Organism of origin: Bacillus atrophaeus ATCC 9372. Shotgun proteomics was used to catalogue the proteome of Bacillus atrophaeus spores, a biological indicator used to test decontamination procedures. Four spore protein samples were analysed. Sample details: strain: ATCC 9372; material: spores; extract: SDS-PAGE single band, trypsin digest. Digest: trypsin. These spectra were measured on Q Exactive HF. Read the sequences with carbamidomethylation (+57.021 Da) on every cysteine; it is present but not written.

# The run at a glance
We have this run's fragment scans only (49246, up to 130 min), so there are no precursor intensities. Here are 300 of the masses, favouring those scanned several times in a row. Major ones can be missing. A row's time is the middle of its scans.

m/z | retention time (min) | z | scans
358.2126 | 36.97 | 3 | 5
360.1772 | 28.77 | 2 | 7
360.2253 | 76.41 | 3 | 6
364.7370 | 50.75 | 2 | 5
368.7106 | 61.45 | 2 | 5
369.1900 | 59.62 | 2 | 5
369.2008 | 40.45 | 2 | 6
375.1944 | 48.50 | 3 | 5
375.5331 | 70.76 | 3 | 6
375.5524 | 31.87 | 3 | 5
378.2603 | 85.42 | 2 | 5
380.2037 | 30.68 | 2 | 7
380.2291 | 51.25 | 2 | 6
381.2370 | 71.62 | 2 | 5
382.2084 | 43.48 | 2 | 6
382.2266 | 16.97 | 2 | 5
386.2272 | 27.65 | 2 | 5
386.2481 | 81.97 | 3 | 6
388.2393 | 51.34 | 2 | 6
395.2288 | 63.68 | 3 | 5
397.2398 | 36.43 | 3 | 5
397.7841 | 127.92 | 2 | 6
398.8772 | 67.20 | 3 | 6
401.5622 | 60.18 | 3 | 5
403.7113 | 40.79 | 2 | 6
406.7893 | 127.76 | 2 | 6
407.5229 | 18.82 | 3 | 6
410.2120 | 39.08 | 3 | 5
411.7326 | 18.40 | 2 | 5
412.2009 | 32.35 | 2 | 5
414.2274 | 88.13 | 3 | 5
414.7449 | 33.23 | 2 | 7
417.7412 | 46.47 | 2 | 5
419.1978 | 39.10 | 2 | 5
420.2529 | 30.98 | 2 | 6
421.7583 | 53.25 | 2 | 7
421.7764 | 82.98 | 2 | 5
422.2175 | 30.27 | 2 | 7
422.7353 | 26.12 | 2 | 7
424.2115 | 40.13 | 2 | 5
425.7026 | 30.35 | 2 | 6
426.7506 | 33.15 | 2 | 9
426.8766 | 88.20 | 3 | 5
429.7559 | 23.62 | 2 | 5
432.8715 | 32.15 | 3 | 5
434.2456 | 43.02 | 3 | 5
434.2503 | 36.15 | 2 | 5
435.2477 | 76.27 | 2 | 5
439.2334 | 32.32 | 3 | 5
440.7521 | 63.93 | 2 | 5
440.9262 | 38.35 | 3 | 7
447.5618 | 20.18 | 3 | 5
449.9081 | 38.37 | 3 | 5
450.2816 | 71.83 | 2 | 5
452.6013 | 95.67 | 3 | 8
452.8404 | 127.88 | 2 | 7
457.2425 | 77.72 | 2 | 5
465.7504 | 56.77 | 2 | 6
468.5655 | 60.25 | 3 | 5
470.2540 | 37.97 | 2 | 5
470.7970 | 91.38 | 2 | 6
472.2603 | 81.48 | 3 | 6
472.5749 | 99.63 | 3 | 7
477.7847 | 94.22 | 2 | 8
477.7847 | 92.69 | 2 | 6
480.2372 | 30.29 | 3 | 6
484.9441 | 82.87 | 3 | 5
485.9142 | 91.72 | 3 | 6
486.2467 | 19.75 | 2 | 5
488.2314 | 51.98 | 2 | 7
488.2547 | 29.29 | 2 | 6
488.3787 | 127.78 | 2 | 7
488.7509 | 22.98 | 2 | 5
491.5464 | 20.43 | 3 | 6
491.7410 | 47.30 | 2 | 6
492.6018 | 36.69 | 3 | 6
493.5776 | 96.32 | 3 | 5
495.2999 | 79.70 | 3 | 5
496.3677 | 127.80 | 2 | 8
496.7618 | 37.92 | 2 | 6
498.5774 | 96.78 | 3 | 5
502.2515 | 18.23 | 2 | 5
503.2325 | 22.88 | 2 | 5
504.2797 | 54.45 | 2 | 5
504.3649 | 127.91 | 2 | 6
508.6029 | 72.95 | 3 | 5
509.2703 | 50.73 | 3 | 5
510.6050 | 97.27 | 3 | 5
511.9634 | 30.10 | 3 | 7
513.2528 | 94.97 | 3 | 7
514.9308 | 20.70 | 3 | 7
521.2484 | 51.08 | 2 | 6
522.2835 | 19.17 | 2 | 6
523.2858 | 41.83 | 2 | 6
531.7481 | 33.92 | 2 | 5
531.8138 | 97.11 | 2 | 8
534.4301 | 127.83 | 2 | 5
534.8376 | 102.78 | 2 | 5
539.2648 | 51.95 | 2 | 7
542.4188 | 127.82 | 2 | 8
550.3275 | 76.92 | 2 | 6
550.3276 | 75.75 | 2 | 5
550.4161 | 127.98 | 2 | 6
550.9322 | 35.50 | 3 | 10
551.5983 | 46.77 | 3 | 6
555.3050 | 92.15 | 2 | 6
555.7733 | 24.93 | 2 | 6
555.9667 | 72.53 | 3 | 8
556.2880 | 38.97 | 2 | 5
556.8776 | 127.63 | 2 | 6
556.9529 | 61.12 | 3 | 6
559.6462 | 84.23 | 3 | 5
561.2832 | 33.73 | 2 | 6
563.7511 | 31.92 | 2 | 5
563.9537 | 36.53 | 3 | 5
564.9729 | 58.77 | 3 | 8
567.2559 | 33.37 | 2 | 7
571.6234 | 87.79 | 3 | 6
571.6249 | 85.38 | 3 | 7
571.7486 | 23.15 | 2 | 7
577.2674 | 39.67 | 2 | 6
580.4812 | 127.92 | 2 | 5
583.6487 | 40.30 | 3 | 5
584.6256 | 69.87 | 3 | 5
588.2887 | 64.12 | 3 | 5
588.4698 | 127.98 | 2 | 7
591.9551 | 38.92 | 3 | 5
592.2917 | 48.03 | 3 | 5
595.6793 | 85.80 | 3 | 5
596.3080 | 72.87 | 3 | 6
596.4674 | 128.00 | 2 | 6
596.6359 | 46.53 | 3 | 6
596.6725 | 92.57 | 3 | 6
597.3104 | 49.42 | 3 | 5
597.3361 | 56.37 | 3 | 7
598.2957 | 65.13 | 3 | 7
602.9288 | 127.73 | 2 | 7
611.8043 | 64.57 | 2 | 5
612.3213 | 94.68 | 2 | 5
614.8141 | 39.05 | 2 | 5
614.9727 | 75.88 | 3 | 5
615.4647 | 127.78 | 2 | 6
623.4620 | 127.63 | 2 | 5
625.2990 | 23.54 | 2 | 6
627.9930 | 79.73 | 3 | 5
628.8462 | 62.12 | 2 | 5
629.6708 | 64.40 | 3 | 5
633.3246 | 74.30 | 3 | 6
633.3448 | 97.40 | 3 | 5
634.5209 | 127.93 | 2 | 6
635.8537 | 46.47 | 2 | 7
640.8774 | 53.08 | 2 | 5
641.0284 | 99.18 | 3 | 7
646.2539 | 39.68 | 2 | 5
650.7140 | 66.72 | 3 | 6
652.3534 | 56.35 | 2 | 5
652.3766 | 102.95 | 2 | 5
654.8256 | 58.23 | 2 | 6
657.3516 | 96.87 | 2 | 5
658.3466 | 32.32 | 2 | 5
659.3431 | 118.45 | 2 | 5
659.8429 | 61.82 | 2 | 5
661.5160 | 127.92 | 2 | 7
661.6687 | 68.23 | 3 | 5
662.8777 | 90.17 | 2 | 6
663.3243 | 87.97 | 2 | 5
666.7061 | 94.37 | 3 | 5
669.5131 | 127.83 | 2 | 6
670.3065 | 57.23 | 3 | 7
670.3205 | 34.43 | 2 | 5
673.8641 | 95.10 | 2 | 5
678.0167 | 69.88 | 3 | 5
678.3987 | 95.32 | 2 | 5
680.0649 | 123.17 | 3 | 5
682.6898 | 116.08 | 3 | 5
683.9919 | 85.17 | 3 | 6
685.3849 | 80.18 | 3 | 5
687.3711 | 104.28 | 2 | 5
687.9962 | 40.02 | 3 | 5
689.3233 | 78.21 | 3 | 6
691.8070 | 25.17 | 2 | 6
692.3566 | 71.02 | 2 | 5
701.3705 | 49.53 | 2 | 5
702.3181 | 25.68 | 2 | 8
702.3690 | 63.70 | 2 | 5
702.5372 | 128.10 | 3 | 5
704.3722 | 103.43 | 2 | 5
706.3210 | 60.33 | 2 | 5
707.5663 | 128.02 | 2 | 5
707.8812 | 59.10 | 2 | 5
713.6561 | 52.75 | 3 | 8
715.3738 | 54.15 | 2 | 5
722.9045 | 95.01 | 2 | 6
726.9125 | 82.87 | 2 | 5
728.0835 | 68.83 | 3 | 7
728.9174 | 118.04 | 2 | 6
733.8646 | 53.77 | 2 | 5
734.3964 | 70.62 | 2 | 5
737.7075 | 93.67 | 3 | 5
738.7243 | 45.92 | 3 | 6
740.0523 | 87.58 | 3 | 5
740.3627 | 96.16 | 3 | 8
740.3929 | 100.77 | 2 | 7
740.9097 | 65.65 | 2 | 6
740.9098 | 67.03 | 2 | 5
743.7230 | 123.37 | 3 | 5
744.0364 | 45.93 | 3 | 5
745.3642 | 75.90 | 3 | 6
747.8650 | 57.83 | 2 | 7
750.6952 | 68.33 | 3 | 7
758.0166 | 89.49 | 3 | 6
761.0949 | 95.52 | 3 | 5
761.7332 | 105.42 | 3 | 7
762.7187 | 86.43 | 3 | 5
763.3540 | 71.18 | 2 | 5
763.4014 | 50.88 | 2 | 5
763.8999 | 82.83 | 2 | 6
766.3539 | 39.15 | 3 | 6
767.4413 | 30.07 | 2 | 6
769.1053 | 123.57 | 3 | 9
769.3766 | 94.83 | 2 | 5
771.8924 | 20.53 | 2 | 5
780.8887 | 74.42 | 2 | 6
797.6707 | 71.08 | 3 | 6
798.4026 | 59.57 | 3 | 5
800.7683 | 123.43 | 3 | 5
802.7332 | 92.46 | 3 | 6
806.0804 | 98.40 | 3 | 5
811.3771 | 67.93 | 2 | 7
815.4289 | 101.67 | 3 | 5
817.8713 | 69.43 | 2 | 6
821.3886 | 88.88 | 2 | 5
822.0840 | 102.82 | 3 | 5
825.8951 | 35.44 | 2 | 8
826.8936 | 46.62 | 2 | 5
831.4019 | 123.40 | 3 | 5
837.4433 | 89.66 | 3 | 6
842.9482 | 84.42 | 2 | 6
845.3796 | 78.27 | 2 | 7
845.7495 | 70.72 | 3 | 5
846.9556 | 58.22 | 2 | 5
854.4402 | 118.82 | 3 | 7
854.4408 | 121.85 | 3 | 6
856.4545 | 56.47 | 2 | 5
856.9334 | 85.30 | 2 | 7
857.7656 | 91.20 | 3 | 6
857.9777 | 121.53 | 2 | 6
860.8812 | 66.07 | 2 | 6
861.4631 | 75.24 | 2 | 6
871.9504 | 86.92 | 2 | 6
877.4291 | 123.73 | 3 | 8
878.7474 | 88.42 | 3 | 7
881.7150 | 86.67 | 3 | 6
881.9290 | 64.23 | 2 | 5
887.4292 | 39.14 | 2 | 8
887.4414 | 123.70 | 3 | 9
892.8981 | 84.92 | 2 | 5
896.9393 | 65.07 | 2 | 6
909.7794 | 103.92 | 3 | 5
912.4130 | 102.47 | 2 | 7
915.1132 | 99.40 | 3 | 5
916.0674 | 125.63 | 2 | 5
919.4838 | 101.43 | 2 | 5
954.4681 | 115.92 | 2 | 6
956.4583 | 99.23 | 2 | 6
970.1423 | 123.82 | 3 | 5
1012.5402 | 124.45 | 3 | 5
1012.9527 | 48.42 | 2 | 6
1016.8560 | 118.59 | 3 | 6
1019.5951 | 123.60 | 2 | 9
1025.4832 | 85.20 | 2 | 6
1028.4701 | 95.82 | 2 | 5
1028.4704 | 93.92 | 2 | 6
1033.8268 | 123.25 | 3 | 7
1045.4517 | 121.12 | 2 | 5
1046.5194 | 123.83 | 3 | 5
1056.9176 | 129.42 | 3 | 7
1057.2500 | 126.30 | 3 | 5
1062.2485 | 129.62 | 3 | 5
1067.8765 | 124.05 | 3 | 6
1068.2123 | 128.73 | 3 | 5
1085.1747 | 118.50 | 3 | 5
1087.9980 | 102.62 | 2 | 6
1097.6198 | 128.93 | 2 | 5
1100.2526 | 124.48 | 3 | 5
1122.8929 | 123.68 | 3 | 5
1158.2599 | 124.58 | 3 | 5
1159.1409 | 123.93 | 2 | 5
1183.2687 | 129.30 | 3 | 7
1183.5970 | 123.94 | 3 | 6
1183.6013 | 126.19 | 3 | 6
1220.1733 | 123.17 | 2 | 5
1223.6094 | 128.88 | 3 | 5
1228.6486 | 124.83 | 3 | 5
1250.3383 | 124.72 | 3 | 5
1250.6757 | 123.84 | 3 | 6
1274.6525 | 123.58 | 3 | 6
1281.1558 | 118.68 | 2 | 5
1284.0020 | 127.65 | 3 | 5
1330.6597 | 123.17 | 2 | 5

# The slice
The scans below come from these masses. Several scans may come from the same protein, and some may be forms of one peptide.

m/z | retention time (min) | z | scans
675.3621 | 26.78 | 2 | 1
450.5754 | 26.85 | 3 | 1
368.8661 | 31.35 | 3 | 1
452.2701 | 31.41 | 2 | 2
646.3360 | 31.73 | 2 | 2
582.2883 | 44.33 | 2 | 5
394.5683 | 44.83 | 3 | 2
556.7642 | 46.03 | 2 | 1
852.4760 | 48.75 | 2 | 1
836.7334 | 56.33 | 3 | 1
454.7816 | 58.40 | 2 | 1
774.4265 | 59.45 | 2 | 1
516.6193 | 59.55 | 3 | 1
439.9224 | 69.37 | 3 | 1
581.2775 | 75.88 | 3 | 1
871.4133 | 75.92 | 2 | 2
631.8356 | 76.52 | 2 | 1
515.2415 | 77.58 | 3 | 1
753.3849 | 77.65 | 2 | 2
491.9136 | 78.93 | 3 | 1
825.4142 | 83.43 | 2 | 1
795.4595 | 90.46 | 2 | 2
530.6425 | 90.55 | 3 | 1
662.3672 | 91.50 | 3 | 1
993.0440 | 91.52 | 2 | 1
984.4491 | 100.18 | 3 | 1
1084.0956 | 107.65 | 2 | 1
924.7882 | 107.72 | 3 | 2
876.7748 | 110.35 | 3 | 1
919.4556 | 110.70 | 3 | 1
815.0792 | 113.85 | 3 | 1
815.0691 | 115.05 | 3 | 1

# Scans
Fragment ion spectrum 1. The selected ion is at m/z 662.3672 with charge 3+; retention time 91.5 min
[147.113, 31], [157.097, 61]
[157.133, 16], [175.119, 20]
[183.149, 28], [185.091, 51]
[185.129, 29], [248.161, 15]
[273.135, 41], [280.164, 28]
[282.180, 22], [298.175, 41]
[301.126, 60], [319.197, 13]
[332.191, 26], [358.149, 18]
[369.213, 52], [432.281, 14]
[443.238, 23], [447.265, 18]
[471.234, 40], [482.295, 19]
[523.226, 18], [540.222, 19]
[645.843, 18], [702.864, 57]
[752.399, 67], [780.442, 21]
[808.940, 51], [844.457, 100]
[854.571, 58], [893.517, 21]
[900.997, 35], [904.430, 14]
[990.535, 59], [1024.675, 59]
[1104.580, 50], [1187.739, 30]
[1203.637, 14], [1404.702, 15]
Fragment annotation: y1 (147.113), a2 (157.097), IA-CO internal (157.133), b2 (185.091), IA internal (185.129), b3-H2O (280.164), PIA internal (282.180), b3 (298.175), y3 (332.191), b4 (369.213), b5 (482.295), y11++ (645.843), y12++ (702.864), y13++ (752.399), y14++ (808.940), y15++ (844.457), y16++ (900.997), y8 (990.535), y9 (1104.580), y10 (1203.637)
Interpretation: SPIALVNSVNPYRIEGQK 99%
From: Threonine synthase (BATR1942_13950, A0ABN3ZDR2)
Looks chimeric with: HYGIPVIIIATK/2 at m/z 662.90, with y2 (248.161), b2 (301.126), y3 (319.197), b3 (358.149), y4 (432.281), b4 (471.234), b7 (780.442), y8 (854.571), b8 (893.517), y10 (1024.675), y11 (1187.739)

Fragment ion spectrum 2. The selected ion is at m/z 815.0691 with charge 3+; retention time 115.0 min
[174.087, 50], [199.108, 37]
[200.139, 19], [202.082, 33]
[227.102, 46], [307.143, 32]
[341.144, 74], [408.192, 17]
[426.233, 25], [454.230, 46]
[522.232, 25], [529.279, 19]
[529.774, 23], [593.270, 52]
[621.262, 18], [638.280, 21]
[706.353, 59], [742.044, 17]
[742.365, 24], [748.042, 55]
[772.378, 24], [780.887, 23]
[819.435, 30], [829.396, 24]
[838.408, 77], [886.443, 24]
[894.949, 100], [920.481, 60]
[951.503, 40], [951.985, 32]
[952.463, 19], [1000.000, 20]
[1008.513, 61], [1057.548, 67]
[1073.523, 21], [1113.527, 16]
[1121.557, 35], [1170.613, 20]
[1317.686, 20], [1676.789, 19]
Fragment annotation: a2 (174.087), PE-CO internal (199.108), b2 (202.082), PE internal (227.102), y2 (307.143), PEN internal (341.144), y3 (408.192), PENL internal (454.230), y4 (522.232), y9++ (529.279), y5 (593.270), b6-NH3 (638.280), y6 (706.353), y19+++ (748.042), y13-NH3++ (772.378), y13++ (780.887), y7 (819.435), y14-H2O++ (829.396), y14++ (838.408), y15-NH3++ (886.443), y15++ (894.949), y8 (920.481), y16++ (951.503), b17-H2O++ (952.463), y17-NH3++ (1000.000), y17++ (1008.513), y9 (1057.548), y19++ (1121.557), y10 (1170.613), y11 (1317.686)
Interpretation: NSPENLIDQDFLHTILANTCK 99%
From: 3-oxoacyl-(Acyl-carrier-protein) synthase 2 (BATR1942_00925, A0ABM5LTI8)

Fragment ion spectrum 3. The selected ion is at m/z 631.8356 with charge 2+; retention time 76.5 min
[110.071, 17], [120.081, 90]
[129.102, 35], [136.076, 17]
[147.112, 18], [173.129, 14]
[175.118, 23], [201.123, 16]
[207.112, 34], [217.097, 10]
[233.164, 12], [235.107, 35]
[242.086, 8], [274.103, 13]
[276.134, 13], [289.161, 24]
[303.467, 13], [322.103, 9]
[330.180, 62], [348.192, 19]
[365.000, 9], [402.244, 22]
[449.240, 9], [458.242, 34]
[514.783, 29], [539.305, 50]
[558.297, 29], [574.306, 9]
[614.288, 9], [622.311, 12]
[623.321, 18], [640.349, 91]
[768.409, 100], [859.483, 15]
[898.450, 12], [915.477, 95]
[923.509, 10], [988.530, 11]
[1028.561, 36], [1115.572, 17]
Fragment annotation: H immonium (110.071), F immonium (120.081), SL-CO internal (173.129), y1 (175.118), SL internal (201.123), a2 (207.112), b2-H2O (217.097), b2 (235.107), FQ internal (276.134), y2 (289.161), b3-H2O (330.180), b3 (348.192), y3 (402.244), y7-H2O++ (449.240), y7++ (458.242), y8++ (514.783), y4 (539.305), y9++ (558.297), b5 (623.321), y5 (640.349), y6 (768.409), y7-NH3 (898.450), y7 (915.477), y8 (1028.561)
Interpretation: FSLFQTHLNR 99%
From: RNA 2',3'-cyclic phosphodiesterase (BATR1942_12785, A0ABN3ZGZ5)

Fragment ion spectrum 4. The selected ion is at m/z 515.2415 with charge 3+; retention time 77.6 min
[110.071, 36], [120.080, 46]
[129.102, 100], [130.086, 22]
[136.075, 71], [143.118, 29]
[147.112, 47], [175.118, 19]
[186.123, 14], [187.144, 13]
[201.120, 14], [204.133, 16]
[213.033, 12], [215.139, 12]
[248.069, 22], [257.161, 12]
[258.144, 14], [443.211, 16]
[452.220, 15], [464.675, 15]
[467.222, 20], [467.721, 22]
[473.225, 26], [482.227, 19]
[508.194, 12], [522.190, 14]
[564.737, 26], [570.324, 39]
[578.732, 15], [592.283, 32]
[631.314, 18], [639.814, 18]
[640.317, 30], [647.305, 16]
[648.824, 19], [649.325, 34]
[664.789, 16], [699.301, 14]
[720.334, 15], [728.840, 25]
Fragment annotation: y1-H2O (129.102), y1-NH3 (130.086), y1 (147.112), b2 (248.069), y2-H2O (257.161), y2-NH3 (258.144), y11++ (592.283), y12-H2O++ (639.814), y12-NH3++ (640.317), y12++ (648.824), y13++ (728.840)
Interpretation: SCLNGESGISLIQK plus a calcium ion in place of two protons (+37.947 Da), site not determined 40%
From: 3-oxoacyl-(Acyl-carrier-protein) synthase 2 (BATR1942_00925, A0ABM5LTI8), if the peptide is right

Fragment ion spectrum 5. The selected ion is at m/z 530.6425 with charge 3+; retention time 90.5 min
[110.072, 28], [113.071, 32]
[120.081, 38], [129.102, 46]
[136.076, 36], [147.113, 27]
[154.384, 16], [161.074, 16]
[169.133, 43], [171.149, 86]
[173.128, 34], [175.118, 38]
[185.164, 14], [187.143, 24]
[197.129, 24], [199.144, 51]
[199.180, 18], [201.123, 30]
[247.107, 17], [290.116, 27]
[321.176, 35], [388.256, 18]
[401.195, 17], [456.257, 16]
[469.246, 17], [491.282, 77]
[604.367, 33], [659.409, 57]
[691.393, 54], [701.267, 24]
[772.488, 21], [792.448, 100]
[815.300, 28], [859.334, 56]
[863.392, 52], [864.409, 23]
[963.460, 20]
Fragment annotation: y1-H2O (129.102), y1 (147.113), a2 (171.149), b2 (199.144), y3 (321.176), y5 (491.282), y6 (604.367), y7 (691.393), y8 (792.448)
Interpretation: VVVTGTGAITSIGLSSK 90%
From: 3-oxoacyl-(Acyl-carrier-protein) synthase 2 (BATR1942_00925, A0ABM5LTI8)
Looks chimeric with: GMTLSIALAGK/2 at m/z 531.31, with b3 (290.116), y4 (388.256), y7 (659.409), y8 (772.488)

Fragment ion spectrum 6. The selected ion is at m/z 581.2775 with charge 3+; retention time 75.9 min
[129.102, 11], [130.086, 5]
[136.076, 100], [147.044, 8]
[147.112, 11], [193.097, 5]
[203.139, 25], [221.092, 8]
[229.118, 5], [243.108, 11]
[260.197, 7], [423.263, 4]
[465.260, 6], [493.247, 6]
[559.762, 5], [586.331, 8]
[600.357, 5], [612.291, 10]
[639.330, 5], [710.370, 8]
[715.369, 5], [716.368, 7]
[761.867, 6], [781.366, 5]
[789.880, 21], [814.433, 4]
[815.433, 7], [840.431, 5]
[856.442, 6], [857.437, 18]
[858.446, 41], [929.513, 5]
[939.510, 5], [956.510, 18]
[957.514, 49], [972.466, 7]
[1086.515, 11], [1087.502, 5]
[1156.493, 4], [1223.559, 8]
Fragment annotation: y1-H2O (129.102), y1-NH3 (130.086), Y immonium (136.076), y1 (147.112), a2 (193.097), b2 (221.092), GGQ internal (243.108), y2 (260.197), y3 (423.263), y10++ (612.291), y5 (639.330), y6 (710.370), y14-NH3++ (781.366), y14++ (789.880), y8 (972.466), y9 (1086.515), y10 (1223.559)
Interpretation: YGGQIHNFDASEYIK 98%
From: 3-oxoacyl-(Acyl-carrier-protein) synthase 2 (BATR1942_00925, A0ABM5LTI8)

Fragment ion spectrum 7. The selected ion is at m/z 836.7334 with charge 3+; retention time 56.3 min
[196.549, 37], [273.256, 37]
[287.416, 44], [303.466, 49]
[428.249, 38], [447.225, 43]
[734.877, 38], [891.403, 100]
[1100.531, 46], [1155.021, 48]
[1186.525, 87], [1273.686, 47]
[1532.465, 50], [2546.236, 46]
Fragment annotation: b4 (428.249), y4 (447.225), y9 (891.403), y22++ (1155.021), y12 (1186.525)
Interpretation: KADITTDDVSYISAHGTGTQANDK 60%
From: 3-oxoacyl-(Acyl-carrier-protein) synthase 2 (BATR1942_00925, A0ABM5LTI8), if the peptide is right

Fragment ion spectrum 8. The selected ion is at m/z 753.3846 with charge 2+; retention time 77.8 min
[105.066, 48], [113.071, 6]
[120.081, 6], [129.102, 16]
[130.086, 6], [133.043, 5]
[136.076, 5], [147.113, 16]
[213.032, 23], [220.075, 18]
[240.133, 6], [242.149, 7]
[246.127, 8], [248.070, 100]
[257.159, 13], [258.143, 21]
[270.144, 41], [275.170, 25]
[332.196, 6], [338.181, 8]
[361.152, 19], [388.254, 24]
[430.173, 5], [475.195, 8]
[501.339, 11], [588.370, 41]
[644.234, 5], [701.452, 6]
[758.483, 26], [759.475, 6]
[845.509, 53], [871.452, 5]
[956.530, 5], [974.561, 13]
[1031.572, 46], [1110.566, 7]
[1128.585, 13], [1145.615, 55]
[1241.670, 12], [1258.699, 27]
Fragment annotation: y1-H2O (129.102), y1-NH3 (130.086), C(cam) immonium (133.043), y1 (147.113), a2 (220.075), IQ internal (242.149), b2 (248.070), y2-H2O (257.159), y2-NH3 (258.143), y2 (275.170), b3 (361.152), y3 (388.254), b4 (475.195), y4 (501.339), y5 (588.370), b6-NH3 (644.234), y6 (701.452), y7 (758.483), y8 (845.509), y10 (1031.572), y11-NH3 (1128.585), y11 (1145.615), y12-NH3 (1241.670), y12 (1258.699)
Interpretation: SCLNGESGISLIQK 99%
From: 3-oxoacyl-(Acyl-carrier-protein) synthase 2 (BATR1942_00925, A0ABM5LTI8)

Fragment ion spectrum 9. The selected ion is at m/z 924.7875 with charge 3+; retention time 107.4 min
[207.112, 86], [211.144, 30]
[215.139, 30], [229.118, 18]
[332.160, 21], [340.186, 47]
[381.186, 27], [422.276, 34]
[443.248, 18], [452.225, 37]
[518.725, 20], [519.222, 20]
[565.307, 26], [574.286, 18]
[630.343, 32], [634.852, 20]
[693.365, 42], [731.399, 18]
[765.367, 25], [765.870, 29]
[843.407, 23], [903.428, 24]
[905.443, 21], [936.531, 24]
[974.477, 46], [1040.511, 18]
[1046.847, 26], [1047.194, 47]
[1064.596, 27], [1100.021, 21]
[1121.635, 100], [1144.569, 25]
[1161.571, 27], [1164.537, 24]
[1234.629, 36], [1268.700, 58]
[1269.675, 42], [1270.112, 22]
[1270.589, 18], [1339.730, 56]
Fragment annotation: a2 (207.112), b3 (332.160), PIE internal (340.186), y3 (422.276), b5 (574.286), y12++ (634.852), y18-NH3++ (974.477), y10 (1064.596), y20++ (1100.021), y11 (1121.635), y21++ (1164.537), y12 (1268.700), y13 (1339.730)
Interpretation: SFPIEYAM(ox)NNSYAFGGANSSIIFKK 90%
From: 3-oxoacyl-(Acyl-carrier-protein) synthase 2 (BATR1942_00925, A0ABM5LTI8)

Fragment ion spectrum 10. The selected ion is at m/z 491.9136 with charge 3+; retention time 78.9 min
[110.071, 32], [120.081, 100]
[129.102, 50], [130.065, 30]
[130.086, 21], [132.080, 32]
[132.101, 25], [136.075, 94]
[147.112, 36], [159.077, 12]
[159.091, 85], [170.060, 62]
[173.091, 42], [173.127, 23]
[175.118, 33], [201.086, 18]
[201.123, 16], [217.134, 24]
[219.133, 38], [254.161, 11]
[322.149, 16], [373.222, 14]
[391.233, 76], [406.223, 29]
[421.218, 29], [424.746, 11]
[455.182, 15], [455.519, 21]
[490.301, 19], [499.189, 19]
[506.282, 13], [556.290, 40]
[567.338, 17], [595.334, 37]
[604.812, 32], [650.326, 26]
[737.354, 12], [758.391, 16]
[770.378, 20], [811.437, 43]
Fragment annotation: H immonium (110.071), F immonium (120.081), y1-H2O (129.102), y1-NH3 (130.086), y1 (147.112), W immonium (159.091), PSH internal (322.149), y3-H2O (373.222), y3 (391.233), y7++ (406.223), PSHV internal (421.218), y4 (490.301), y7 (811.437)
Interpretation: WGGTGGFPSHVPFK 90%
From: RNA 2',3'-cyclic phosphodiesterase (BATR1942_12785, A0ABN3ZGZ5)

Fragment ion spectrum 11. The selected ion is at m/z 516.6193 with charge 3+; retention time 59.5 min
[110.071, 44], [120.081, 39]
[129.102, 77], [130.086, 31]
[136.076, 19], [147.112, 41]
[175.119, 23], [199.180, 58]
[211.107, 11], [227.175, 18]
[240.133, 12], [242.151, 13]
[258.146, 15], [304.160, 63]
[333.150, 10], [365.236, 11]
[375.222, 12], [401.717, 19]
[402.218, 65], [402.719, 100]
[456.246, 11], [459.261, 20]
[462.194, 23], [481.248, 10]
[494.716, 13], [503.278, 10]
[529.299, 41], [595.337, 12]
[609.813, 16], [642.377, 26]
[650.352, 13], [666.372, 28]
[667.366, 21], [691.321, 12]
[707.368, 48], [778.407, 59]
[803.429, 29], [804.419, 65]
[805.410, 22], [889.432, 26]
Fragment annotation: F immonium (120.081), y1-H2O (129.102), y1-NH3 (130.086), y1 (147.112), y2-H2O (258.146), y3 (375.222), y4 (503.278), b5 (529.299), y11++ (595.337), b6 (642.377), y5 (650.352), y6 (707.368), y7 (778.407), y8-NH3 (889.432)
Interpretation: TKEAVLQAGFQVEK 99%
From: RNA 2',3'-cyclic phosphodiesterase (BATR1942_12785, A0ABN3ZGZ5)

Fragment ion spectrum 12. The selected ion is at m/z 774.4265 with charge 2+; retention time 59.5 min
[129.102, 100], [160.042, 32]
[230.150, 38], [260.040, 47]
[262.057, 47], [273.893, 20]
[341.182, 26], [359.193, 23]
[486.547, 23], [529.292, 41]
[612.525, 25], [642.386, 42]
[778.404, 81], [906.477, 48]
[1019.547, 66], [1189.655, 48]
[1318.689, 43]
Same neutral mass as scan 11, in a different charge state and at about the same time. Recurring here: scan 11's b5, b6 and y7.
Fragment annotation: y1-H2O (129.102), b2 (230.150), b3-H2O (341.182), b3 (359.193), b5 (529.292), b6 (642.386), y7 (778.404), y8 (906.477), y9 (1019.547), y11 (1189.655), y12 (1318.689)
Interpretation: TKEAVLQAGFQVEK 90%
From: RNA 2',3'-cyclic phosphodiesterase (BATR1942_12785, A0ABN3ZGZ5)

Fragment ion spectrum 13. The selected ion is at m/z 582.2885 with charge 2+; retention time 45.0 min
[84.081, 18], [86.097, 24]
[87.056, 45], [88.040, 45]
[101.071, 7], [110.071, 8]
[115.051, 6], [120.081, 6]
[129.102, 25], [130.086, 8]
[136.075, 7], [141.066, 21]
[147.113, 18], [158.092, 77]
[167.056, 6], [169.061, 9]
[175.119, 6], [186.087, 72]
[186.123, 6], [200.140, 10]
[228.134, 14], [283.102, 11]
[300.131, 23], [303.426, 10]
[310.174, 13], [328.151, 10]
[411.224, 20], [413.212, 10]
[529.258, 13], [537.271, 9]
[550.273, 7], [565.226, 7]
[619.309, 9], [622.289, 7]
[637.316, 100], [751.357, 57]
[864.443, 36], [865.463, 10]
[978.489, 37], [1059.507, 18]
Fragment annotation: K-NH3 immonium (84.081), L/I immonium (86.097), a1 (87.056), y1-H2O (129.102), y1-NH3 (130.086), Y immonium (136.075), y1 (147.113), a2 (158.092), b2-NH3 (169.061), b2 (186.087), NL-CO internal (200.140), NL internal (228.134), b3-NH3 (283.102), b3 (300.131), y2 (310.174), PET internal (328.151), y3 (411.224), b4 (413.212), y5-H2O (619.309), y5 (637.316), y6 (751.357), y7 (864.443), y8 (978.489)
Interpretation: NANLNPETYK 99%
From: 3-oxoacyl-(Acyl-carrier-protein) synthase 2 (BATR1942_00925, A0ABM5LTI8)

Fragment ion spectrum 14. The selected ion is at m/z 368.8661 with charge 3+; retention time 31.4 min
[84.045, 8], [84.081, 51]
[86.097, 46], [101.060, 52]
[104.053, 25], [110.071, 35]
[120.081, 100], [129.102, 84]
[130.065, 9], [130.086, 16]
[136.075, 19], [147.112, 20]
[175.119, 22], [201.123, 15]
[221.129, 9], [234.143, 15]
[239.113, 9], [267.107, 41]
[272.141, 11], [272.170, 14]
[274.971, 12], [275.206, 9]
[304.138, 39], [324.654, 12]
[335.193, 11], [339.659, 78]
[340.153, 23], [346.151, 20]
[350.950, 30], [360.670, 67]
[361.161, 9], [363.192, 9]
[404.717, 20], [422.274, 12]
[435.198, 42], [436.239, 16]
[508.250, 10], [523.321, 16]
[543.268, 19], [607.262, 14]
Fragment annotation: E-H2O immonium (84.045), K-NH3 immonium (84.081), H immonium (110.071), F immonium (120.081), y1-H2O (129.102), y1-NH3 (130.086), y1 (147.112), a2 (239.113), b2 (267.107), y2 (275.206), b3-H2O (346.151), precursor-NH3+++ (363.192), y3 (422.274), b4 (435.198), y4 (523.321)
Interpretation: HEPAFTFKK 99%
From: RNA 2',3'-cyclic phosphodiesterase (BATR1942_12785, A0ABN3ZGZ5)

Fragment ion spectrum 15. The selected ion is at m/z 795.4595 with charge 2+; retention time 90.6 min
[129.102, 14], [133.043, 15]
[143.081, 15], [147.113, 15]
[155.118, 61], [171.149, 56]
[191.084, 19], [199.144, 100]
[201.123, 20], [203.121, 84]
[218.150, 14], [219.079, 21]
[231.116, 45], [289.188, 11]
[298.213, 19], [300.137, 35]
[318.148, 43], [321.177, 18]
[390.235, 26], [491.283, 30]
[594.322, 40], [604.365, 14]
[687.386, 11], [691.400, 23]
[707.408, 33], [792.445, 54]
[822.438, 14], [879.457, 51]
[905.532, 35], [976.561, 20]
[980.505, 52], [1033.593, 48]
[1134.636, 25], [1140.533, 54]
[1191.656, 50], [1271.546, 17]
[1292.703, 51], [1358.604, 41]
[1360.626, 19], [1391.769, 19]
The same neutral mass as scan 5, at another charge and at about the same time. Recurring here: that scan's b2, y1, y3, y5, y6, y7 and y8.
Fragment annotation: y1-H2O (129.102), y1 (147.113), a2 (171.149), b2 (199.144), VT internal (201.123), b3 (298.213), y3 (321.177), y5 (491.283), y6 (604.365), y15-H2O++ (687.386), y7 (691.400), y8 (792.445), y9 (905.532), y10 (976.561), y11 (1033.593), y12 (1134.636), y13 (1191.656), y14 (1292.703), y15 (1391.769)
Interpretation: VVVTGTGAITSIGLSSK 99%
From: 3-oxoacyl-(Acyl-carrier-protein) synthase 2 (BATR1942_00925, A0ABM5LTI8)
Looks chimeric with: VMSMCTGDLGFTAAK/2 at m/z 794.86, with y2 (218.150), b2 (231.116), y3 (289.188), b3 (318.148), y4 (390.235), y6 (594.322), y7 (707.408), y8 (822.438), y9 (879.457), y10 (980.505), y11 (1140.533), y13 (1358.604)

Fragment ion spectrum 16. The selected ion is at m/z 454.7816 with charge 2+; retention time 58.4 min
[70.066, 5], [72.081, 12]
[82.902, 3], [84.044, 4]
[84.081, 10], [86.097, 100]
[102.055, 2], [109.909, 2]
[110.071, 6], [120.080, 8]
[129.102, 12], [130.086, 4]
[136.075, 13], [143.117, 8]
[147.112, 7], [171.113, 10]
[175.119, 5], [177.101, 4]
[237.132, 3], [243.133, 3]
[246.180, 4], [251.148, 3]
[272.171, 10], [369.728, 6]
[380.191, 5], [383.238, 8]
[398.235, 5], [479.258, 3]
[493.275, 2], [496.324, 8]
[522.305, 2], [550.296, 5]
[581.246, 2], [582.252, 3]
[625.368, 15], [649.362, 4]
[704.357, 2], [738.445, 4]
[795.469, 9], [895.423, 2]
Fragment annotation: V immonium (72.081), E-H2O immonium (84.044), K-NH3 immonium (84.081), L/I immonium (86.097), E immonium (102.055), H immonium (110.071), y1-H2O (129.102), y1-NH3 (130.086), a2 (143.117), y1 (147.112), b2 (171.113), HV internal (237.132), IE internal (243.133), y2 (246.180), LH internal (251.148), y6++ (369.728), ELH internal (380.191), y3 (383.238), y7++ (398.235), ELHV internal (479.258), IELH internal (493.275), y4 (496.324), y5 (625.368), y6 (738.445), y7 (795.469)
Interpretation: LGIELHVK 99%
From: Threonine synthase (BATR1942_13950, A0ABN3ZDR2)

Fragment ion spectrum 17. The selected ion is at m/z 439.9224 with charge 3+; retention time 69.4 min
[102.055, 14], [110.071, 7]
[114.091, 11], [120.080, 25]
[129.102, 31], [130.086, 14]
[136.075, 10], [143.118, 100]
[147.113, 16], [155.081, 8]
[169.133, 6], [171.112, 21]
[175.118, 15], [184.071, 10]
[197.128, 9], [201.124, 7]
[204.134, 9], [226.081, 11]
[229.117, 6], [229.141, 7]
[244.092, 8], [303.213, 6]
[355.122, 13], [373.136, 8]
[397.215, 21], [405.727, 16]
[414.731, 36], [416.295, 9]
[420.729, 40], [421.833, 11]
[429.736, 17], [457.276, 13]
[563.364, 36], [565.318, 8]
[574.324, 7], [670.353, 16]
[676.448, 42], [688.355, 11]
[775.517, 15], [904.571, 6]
Fragment annotation: E immonium (102.055), F immonium (120.080), a2 (143.118), b2 (171.112), y1 (175.118), VE-CO internal (201.124), EN-H2O internal (226.081), VE internal (229.117), EN internal (244.092), y2 (303.213), ENE-H2O internal (355.122), ENE internal (373.136), y3 (416.295), y4 (563.364), y9-H2O++ (565.318), y9++ (574.324), y5 (676.448), y6 (775.517)
Interpretation: AVENEVIFLKR 99%
From: Pseudouridine synthase (BATR1942_12810, A0ABM5M0C6)

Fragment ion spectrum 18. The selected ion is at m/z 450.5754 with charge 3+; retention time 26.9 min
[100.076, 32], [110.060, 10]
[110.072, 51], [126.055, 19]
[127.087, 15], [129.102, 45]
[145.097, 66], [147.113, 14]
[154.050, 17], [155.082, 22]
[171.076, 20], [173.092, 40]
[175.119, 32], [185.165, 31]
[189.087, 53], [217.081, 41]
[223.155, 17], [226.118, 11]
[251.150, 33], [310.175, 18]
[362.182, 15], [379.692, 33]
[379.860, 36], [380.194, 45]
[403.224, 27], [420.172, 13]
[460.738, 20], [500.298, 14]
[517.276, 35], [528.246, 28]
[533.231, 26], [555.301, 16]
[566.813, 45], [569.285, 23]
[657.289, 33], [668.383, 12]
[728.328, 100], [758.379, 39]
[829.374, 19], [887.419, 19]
Fragment annotation: H immonium (110.072), y1 (175.119), a2 (185.165), HLE-H2O internal (362.182), y6++ (379.692), y9+++ (379.860), HLE internal (380.194), y4 (533.231), y9++ (569.285), y6 (758.379), y7 (887.419)
Interpretation: VLHLEPKENDR 99%
From: RNA 2',3'-cyclic phosphodiesterase (BATR1942_12785, A0ABN3ZGZ5)
Looks chimeric with: ATAESMYK/2 at m/z 450.71, with y1 (147.113), b2 (173.092), y2 (310.175), y4 (528.246), y5 (657.289), y6 (728.328), y7 (829.374)

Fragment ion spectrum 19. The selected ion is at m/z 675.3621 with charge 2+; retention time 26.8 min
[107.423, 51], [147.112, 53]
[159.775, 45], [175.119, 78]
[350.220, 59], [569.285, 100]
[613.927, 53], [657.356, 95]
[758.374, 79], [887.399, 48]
The same neutral mass as scan 18, in a different charge state and at about the same time. The peaks in common include that scan's y1, y6 and y9++.
Fragment annotation: y1 (175.119), b3 (350.220), y9++ (569.285), y6 (758.374)
Interpretation: VLHLEPKENDR 90%
From: RNA 2',3'-cyclic phosphodiesterase (BATR1942_12785, A0ABN3ZGZ5)

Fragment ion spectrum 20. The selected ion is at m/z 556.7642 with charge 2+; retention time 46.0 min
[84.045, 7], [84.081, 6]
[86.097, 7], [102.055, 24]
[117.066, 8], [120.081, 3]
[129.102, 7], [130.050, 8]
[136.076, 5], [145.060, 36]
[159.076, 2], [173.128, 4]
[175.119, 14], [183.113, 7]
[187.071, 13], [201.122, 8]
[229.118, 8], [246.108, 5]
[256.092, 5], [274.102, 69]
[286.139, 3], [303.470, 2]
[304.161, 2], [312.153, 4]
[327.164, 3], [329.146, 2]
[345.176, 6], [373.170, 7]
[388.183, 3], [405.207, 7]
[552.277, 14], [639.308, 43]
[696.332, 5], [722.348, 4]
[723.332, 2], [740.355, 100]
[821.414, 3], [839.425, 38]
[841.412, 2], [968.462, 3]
Fragment annotation: E-H2O immonium (84.045), E immonium (102.055), a2 (117.066), F immonium (120.081), b2 (145.060), GE-CO internal (159.076), VT-CO internal (173.128), y1 (175.119), VT-H2O internal (183.113), GE internal (187.071), VT internal (201.122), EV internal (229.118), a3 (246.108), b3-H2O (256.092), b3 (274.102), GEV internal (286.139), y2 (304.161), a4 (345.176), b4 (373.170), y3-NH3 (388.183), y3 (405.207), y4 (552.277), y5 (639.308), y6-H2O (722.348), y6-NH3 (723.332), y6 (740.355), y7-H2O (821.414), y7 (839.425), y8 (968.462)
Interpretation: SGEVTSFTER 99%
From: RNA 2',3'-cyclic phosphodiesterase (BATR1942_12785, A0ABN3ZGZ5)

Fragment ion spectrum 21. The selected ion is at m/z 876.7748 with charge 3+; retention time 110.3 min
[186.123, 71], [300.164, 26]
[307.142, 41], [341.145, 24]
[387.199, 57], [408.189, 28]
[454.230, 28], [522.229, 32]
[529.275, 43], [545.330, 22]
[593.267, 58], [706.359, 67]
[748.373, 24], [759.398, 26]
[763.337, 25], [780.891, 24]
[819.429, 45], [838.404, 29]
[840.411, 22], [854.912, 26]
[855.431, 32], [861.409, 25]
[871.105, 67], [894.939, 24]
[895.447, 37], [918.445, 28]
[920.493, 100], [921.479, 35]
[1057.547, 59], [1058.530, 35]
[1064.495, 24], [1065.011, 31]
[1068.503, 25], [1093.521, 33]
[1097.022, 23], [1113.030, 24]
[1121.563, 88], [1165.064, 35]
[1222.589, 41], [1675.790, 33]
Against scan 2, this peptide measures about 185.12 Da heavier. The peaks in common include that scan's y7, y8, y9, y9++, y13++, y14++, y15++ and y19++. Shifted by that mass: scan 2's b2 to 387.199 (b4 here).
Fragment annotation: b2 (186.123), b3 (300.164), y2 (307.142), PEN internal (341.145), b4 (387.199), y3 (408.189), PENL internal (454.230), y4 (522.229), y9++ (529.275), y5 (593.267), y6 (706.359), y13++ (780.891), y7 (819.429), y14++ (838.404), b8 (840.411), b15++ (854.912), precursor-NH3+++ (871.105), y15++ (894.939), y15++ M+1 (895.447), y8 (920.493), y9 (1057.547), y18-NH3++ (1064.495), y19-NH3++ (1113.030), y19++ (1121.563), y20++ (1165.064), y14 (1675.790)
Interpretation: GKNSPENLIDQDFLHTILANTCK 99%
From: 3-oxoacyl-(Acyl-carrier-protein) synthase 2 (BATR1942_00925, A0ABM5LTI8)

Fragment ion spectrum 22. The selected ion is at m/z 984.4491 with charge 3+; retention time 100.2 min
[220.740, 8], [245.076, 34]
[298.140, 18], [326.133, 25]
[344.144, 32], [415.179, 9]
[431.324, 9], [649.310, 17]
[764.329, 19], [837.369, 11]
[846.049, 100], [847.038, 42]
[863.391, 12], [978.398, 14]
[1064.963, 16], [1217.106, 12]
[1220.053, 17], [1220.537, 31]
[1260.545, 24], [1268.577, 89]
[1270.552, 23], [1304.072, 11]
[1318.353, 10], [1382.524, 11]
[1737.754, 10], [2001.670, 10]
Fragment annotation: b2 (245.076), b3-H2O (326.133), b3 (344.144), b4 (415.179), y5 (649.310), y6 (764.329), y7 (863.391), y20++ (1220.053), y21++ (1268.577), y22++ (1304.072), y14 (1737.754)
Interpretation: EDVAPPTINFELKDENCDVDCISNR isolated at M+1 90%
From: 3-oxoacyl-(Acyl-carrier-protein) synthase 2 (BATR1942_00925, A0ABM5LTI8)

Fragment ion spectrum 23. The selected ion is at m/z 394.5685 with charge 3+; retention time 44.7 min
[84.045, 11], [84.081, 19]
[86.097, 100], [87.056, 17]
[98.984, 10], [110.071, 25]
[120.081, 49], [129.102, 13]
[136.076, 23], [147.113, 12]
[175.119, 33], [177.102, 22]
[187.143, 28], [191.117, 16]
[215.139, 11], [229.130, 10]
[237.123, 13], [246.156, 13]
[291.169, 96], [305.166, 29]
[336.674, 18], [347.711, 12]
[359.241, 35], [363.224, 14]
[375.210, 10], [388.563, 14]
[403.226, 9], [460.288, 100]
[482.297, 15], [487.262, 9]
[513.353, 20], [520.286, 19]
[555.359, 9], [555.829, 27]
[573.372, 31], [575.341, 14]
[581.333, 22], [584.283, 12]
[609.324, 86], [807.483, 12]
Fragment annotation: L/I immonium (86.097), H immonium (110.071), F immonium (120.081), y1 (175.119), LT-CO internal (187.143), a2 (191.117), LT internal (215.139), y2-NH3 (229.130), y2 (246.156), b5++ (305.166), y3 (359.241), b3 (375.210), precursor-H2O+++ (388.563), b7-H2O++ (403.226), y4 (460.288), y8++ (482.297), y5-H2O (555.359), y9++ (555.829), y5 (573.372), a5 (581.333), b5 (609.324), y7 (807.483)
Interpretation: AFRPHLTLAR 99%
From: RNA 2',3'-cyclic phosphodiesterase (BATR1942_12785, A0ABN3ZGZ5)

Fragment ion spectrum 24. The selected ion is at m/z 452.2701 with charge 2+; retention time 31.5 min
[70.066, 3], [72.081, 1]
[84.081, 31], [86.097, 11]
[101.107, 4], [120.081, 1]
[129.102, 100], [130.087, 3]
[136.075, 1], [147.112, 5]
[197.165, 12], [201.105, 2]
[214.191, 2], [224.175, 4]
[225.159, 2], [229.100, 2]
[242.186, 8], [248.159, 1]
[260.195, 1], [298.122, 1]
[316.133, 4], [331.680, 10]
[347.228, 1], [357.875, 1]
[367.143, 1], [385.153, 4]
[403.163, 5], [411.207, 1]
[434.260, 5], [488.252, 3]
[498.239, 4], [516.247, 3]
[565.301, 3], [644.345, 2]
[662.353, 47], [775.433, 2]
Fragment annotation: P immonium (70.066), K-NH3 immonium (84.081), L/I immonium (86.097), a1 (101.107), y1-H2O (129.102), y1-NH3 (130.087), y1 (147.112), a2 (214.191), b2-H2O (224.175), b2-NH3 (225.159), b2 (242.186), y2 (260.195), PMS-H2O internal (298.122), PMS internal (316.133), y6++ (331.680), y3 (347.228), PMSS internal (403.163), y4 (434.260), PMSSI internal (516.247), y5 (565.301), b6 (644.345), y6 (662.353), y7 (775.433)
Interpretation: KIPMSSIK 99%
From: 3-oxoacyl-(Acyl-carrier-protein) synthase 2 (BATR1942_00925, A0ABM5LTI8)

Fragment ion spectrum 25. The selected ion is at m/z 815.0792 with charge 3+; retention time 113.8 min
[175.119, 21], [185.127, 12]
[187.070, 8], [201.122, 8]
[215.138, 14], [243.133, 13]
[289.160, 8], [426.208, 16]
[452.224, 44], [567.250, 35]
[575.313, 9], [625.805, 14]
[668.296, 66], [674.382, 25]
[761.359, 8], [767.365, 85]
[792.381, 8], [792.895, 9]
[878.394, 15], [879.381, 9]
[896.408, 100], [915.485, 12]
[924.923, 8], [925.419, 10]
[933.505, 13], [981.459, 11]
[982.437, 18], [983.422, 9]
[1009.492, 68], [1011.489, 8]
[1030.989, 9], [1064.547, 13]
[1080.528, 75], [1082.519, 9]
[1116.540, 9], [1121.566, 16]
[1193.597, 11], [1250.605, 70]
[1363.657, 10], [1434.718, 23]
Fragment annotation: y1 (175.119), IA internal (185.127), AD internal (187.070), VT internal (201.122), EI-CO internal (215.138), EI internal (243.133), y2 (289.160), y3 (452.224), y4 (567.250), b5 (575.313), b12++ (625.805), y5 (668.296), b6 (674.382), y6 (767.365), y7-H2O (878.394), y7-NH3 (879.381), y7 (896.408), b9-H2O (915.485), b9 (933.505), y8 (1009.492), b10 (1064.547), y9 (1080.528), b11 (1121.566), b12 (1250.605), b14 (1434.718)
Interpretation: KADLFVGTTMGEIAIEVTDYNR 99%
From: 3-oxoacyl-(Acyl-carrier-protein) synthase 2 (BATR1942_00925, A0ABM5LTI8)

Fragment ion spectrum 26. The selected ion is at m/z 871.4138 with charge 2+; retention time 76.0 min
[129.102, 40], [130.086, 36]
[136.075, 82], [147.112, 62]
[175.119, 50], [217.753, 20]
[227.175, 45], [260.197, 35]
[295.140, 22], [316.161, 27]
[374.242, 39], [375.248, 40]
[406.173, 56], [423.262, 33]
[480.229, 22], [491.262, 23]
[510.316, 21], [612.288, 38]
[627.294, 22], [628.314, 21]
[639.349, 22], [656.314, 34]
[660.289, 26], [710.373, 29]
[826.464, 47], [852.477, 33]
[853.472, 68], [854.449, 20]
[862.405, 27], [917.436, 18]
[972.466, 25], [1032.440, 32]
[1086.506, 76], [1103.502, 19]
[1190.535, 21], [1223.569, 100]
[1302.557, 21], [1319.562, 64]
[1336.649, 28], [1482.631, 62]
The same neutral mass as scan 6, in a different charge state and at about the same time. Shared peaks include scan 6's y1, y2, y3, y6, y8, y9, y10 and y10++.
Fragment annotation: y1-H2O (129.102), y1-NH3 (130.086), Y immonium (136.075), y1 (147.112), y2 (260.197), b4 (406.173), y3 (423.262), y10++ (612.288), b6 (656.314), b12++ (660.289), y6 (710.373), precursor-H2O++ (862.405), b8 (917.436), y8 (972.466), b9 (1032.440), y9 (1086.506), b10 (1103.502), b11 (1190.535), y10 (1223.569), b12-NH3 (1302.557), b12 (1319.562), y11 (1336.649), b13 (1482.631)
Interpretation: YGGQIHNFDASEYIK 99%
From: 3-oxoacyl-(Acyl-carrier-protein) synthase 2 (BATR1942_00925, A0ABM5LTI8)

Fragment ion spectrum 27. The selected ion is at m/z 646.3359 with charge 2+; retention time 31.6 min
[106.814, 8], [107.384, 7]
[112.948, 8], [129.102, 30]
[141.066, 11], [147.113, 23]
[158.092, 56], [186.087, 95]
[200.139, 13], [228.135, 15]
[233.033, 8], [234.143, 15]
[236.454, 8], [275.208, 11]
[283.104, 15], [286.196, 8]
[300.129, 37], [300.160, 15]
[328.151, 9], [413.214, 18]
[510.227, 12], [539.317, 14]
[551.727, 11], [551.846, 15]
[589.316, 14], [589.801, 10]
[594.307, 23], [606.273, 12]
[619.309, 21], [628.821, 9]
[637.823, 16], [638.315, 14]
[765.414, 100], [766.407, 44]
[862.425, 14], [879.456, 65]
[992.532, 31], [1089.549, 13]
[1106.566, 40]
Relative to scan 13, this peptide measures about 128.09 Da heavier. Recurring here: scan 13's b2, b3, b4 and y1. Moved by the same mass: that scan's y3 to 539.317 (y4 here), y5 to 765.414 (y6 here), y6 to 879.456 (y7 here), y7 to 992.532 (y8 here).
Fragment annotation: y1-H2O (129.102), y1 (147.113), a2 (158.092), b2 (186.087), NL-CO internal (200.139), NL internal (228.135), y2 (275.208), b3-NH3 (283.104), b3 (300.129), PET internal (328.151), b4 (413.214), b5-NH3 (510.227), y4 (539.317), y10++ (589.316), PETYK internal (619.309), precursor-NH3++ (637.823), y6 (765.414), y7-NH3 (862.425), y7 (879.456), y8 (992.532), y9-NH3 (1089.549)
Interpretation: NANLNPETYKK 99%
From: 3-oxoacyl-(Acyl-carrier-protein) synthase 2 (BATR1942_00925, A0ABM5LTI8)

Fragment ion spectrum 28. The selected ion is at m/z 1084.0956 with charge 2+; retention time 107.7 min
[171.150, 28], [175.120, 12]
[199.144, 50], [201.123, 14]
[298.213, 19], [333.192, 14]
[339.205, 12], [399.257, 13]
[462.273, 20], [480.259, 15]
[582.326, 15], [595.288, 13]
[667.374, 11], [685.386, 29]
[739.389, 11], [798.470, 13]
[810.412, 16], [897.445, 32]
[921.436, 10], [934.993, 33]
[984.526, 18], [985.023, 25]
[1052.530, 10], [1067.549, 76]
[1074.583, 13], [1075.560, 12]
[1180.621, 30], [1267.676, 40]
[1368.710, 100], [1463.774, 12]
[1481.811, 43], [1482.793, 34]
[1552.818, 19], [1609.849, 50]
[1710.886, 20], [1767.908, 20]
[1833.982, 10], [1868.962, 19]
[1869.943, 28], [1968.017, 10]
Fragment annotation: a2 (171.150), b2 (199.144), VT internal (201.123), b3 (298.213), y2 (333.192), b4 (399.257), y3 (480.259), y4 (595.288), b8-H2O (667.374), b8 (685.386), b9 (798.470), y6 (810.412), y7 (897.445), y18++ (934.993), y19++ (984.526), y19++ M+1 (985.023), y9 (1067.549), precursor-H2O++ (1074.583), y10 (1180.621), y11 (1267.676), y12 (1368.710), y13-H2O (1463.774), y13 (1481.811), y14 (1552.818), y15 (1609.849), y16 (1710.886), y17 (1767.908), b19 (1833.982), y18 (1868.962), y19 (1968.017)
Interpretation: VVVTGTGAITSIGLSSKDFWK isolated at M+1 99%
From: 3-oxoacyl-(Acyl-carrier-protein) synthase 2 (BATR1942_00925, A0ABM5LTI8)

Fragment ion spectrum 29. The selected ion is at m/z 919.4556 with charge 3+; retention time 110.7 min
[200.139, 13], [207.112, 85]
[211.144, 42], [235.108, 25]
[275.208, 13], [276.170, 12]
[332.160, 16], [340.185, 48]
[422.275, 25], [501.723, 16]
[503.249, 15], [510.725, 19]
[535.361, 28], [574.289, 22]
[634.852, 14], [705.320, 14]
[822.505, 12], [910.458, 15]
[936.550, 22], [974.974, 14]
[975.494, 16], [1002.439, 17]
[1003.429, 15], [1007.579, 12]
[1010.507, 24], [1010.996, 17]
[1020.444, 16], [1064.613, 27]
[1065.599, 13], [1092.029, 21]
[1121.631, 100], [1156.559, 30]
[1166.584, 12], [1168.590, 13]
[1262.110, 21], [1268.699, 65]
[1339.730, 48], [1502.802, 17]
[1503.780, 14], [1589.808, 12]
Relative to scan 9, this peptide measures about 16.00 Da lighter. Recurring here: that scan's b3, b5, y3, y10, y11, y12, y12++ and y13. Shifted by that mass, divided by the ion's charge: that scan's y20++ to 1092.029, y21++ to 1156.559.
Fragment annotation: a2 (207.112), PI internal (211.144), b2 (235.108), y2 (275.208), FK internal (276.170), b3 (332.160), PIE internal (340.185), y3 (422.275), PIEY internal (503.249), y4 (535.361), b5 (574.289), y12++ (634.852), y7 (822.505), y8 (936.550), y18++ (974.974), y9 (1007.579), y19++ (1010.507), y10 (1064.613), y20++ (1092.029), y11 (1121.631), y21++ (1156.559), y12 (1268.699), y13 (1339.730), y14 (1502.802), y15 (1589.808)
Interpretation: SFPIEYAMNNSYAFGGANSSIIFKK 99%
From: 3-oxoacyl-(Acyl-carrier-protein) synthase 2 (BATR1942_00925, A0ABM5LTI8)

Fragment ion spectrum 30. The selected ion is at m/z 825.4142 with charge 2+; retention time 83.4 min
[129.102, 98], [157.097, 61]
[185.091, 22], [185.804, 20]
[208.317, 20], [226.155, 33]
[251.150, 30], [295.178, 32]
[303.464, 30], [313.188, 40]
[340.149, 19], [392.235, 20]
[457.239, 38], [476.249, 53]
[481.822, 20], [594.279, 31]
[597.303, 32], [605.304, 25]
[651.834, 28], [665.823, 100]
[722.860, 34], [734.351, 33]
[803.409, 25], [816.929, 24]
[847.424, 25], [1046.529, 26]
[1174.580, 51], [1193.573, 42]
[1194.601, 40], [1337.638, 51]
Fragment annotation: a2 (157.097), b2 (185.091), PK internal (226.155), HL internal (251.150), b3-H2O (295.178), b3 (313.188), y4 (457.239), b4 (476.249), b10++ (597.303), b5 (605.304), b11++ (665.823), y7 (803.409), b7 (847.424), b9 (1046.529), y10 (1174.580), b10 (1193.573), y11 (1337.638)
Interpretation: SPKYEEIAQFHLST 99%
From: RNA 2',3'-cyclic phosphodiesterase (BATR1942_12785, A0ABN3ZGZ5)

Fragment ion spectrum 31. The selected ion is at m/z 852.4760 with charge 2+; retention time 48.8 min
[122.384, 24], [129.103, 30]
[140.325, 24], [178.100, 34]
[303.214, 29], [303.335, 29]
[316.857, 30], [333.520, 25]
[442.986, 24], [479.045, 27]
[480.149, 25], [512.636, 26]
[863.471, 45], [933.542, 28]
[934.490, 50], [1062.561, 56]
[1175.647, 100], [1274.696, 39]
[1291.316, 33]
Fragment annotation: y2 (303.214), y7 (863.471), y9 (1062.561), y10 (1175.647)
Interpretation: TKEAVLQAGFQVEKR 85%
From: RNA 2',3'-cyclic phosphodiesterase (BATR1942_12785, A0ABN3ZGZ5)

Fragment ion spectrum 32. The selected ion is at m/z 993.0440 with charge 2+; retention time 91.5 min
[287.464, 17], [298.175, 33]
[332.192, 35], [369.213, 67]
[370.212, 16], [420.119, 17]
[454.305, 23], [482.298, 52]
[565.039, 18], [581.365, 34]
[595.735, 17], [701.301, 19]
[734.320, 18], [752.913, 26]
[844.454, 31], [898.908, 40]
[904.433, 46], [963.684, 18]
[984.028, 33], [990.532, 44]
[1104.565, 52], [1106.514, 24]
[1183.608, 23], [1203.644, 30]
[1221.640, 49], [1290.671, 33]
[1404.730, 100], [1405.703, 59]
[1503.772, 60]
The same neutral mass as scan 1, at another charge and at about the same time. Recurring here: scan 1's b3, b4, b5, y3, y8, y9, y10 and y15++.
Fragment annotation: b3 (298.175), y3 (332.192), b4 (369.213), b5 (482.298), b6 (581.365), y15++ (844.454), precursor-H2O++ (984.028), y8 (990.532), y9 (1104.565), y10 (1203.644), y11 (1290.671), y12 (1404.730), y13 (1503.772)
Interpretation: SPIALVNSVNPYRIEGQK 99%
From: Threonine synthase (BATR1942_13950, A0ABN3ZDR2)

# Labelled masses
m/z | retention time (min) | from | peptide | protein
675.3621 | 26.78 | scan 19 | VLHLEPKENDR | RNA 2',3'-cyclic phosphodiesterase (A0ABN3ZGZ5)
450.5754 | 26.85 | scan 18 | VLHLEPKENDR | RNA 2',3'-cyclic phosphodiesterase (A0ABN3ZGZ5)
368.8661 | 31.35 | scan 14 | HEPAFTFKK | RNA 2',3'-cyclic phosphodiesterase (A0ABN3ZGZ5)
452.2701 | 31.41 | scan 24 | KIPMSSIK | 3-oxoacyl-(Acyl-carrier-protein) synthase 2 (A0ABM5LTI8)
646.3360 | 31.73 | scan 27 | NANLNPETYKK | 3-oxoacyl-(Acyl-carrier-protein) synthase 2 (A0ABM5LTI8)
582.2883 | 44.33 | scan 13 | NANLNPETYK | 3-oxoacyl-(Acyl-carrier-protein) synthase 2 (A0ABM5LTI8)
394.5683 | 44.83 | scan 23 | AFRPHLTLAR | RNA 2',3'-cyclic phosphodiesterase (A0ABN3ZGZ5)
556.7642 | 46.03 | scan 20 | SGEVTSFTER | RNA 2',3'-cyclic phosphodiesterase (A0ABN3ZGZ5)
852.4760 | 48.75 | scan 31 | TKEAVLQAGFQVEKR | RNA 2',3'-cyclic phosphodiesterase (A0ABN3ZGZ5)
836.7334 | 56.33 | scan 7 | KADITTDDVSYISAHGTGTQANDK (uncertain) | 3-oxoacyl-(Acyl-carrier-protein) synthase 2 (A0ABM5LTI8), if the peptide is right
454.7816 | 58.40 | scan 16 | LGIELHVK | Threonine synthase (A0ABN3ZDR2)
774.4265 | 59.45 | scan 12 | TKEAVLQAGFQVEK | RNA 2',3'-cyclic phosphodiesterase (A0ABN3ZGZ5)
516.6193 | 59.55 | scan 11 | TKEAVLQAGFQVEK | RNA 2',3'-cyclic phosphodiesterase (A0ABN3ZGZ5)
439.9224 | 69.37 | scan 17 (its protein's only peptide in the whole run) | AVENEVIFLKR | Pseudouridine synthase (A0ABM5M0C6) (rests on one peptide)
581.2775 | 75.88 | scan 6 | YGGQIHNFDASEYIK | 3-oxoacyl-(Acyl-carrier-protein) synthase 2 (A0ABM5LTI8)
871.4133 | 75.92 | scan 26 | YGGQIHNFDASEYIK | 3-oxoacyl-(Acyl-carrier-protein) synthase 2 (A0ABM5LTI8)
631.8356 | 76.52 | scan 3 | FSLFQTHLNR | RNA 2',3'-cyclic phosphodiesterase (A0ABN3ZGZ5)
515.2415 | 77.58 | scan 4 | SCLNGESGISLIQK with a calcium ion in place of two protons (+37.947 Da) (unlocalised) (only a guess) | 3-oxoacyl-(Acyl-carrier-protein) synthase 2 (A0ABM5LTI8), if the peptide is right
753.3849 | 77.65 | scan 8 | SCLNGESGISLIQK | 3-oxoacyl-(Acyl-carrier-protein) synthase 2 (A0ABM5LTI8)
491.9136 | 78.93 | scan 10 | WGGTGGFPSHVPFK | RNA 2',3'-cyclic phosphodiesterase (A0ABN3ZGZ5)
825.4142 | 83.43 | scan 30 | SPKYEEIAQFHLST | RNA 2',3'-cyclic phosphodiesterase (A0ABN3ZGZ5)
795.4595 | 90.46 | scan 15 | VVVTGTGAITSIGLSSK | 3-oxoacyl-(Acyl-carrier-protein) synthase 2 (A0ABM5LTI8)
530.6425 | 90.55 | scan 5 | VVVTGTGAITSIGLSSK | 3-oxoacyl-(Acyl-carrier-protein) synthase 2 (A0ABM5LTI8)
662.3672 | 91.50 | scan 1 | SPIALVNSVNPYRIEGQK | Threonine synthase (A0ABN3ZDR2)
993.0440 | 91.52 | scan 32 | SPIALVNSVNPYRIEGQK | Threonine synthase (A0ABN3ZDR2)
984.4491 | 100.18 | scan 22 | EDVAPPTINFELKDENCDVDCISNR isolated at M+1 | 3-oxoacyl-(Acyl-carrier-protein) synthase 2 (A0ABM5LTI8)
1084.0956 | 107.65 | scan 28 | VVVTGTGAITSIGLSSKDFWK isolated at M+1 | 3-oxoacyl-(Acyl-carrier-protein) synthase 2 (A0ABM5LTI8)
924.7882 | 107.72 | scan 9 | SFPIEYAM(ox)NNSYAFGGANSSIIFKK | 3-oxoacyl-(Acyl-carrier-protein) synthase 2 (A0ABM5LTI8)
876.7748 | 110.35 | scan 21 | GKNSPENLIDQDFLHTILANTCK | 3-oxoacyl-(Acyl-carrier-protein) synthase 2 (A0ABM5LTI8)
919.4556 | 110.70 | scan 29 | SFPIEYAMNNSYAFGGANSSIIFKK | 3-oxoacyl-(Acyl-carrier-protein) synthase 2 (A0ABM5LTI8)
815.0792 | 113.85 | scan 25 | KADLFVGTTMGEIAIEVTDYNR | 3-oxoacyl-(Acyl-carrier-protein) synthase 2 (A0ABM5LTI8)
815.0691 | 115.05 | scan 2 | NSPENLIDQDFLHTILANTCK | 3-oxoacyl-(Acyl-carrier-protein) synthase 2 (A0ABM5LTI8)

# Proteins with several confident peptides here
- Scans 1, 16 and 32: 2 peptides of Threonine synthase (BATR1942_13950, A0ABN3ZDR2). These scans cover residues 41-48 and 146-163 of its 352 residues.
- Scans 2, 5, 6, 8, 9, 13, 15, 21, 22, 24, 25, 26, 27, 28 and 29: 12 peptides of 3-oxoacyl-(Acyl-carrier-protein) synthase 2 (BATR1942_00925, A0ABM5LTI8). These scans cover residues 4-38, 48-62, 86-117, 120-142, 312-319, 343-367 and 370-394 of its 399 residues. Scans 4 and 7 may belong here too.
- Scans 3, 10, 11, 12, 14, 18, 19, 20, 23, 30 and 31: 9 peptides of RNA 2',3'-cyclic phosphodiesterase (BATR1942_12785, A0ABN3ZGZ5). These scans cover residues 28-36, 93-103, 111-135 and 137-184 of its 184 residues.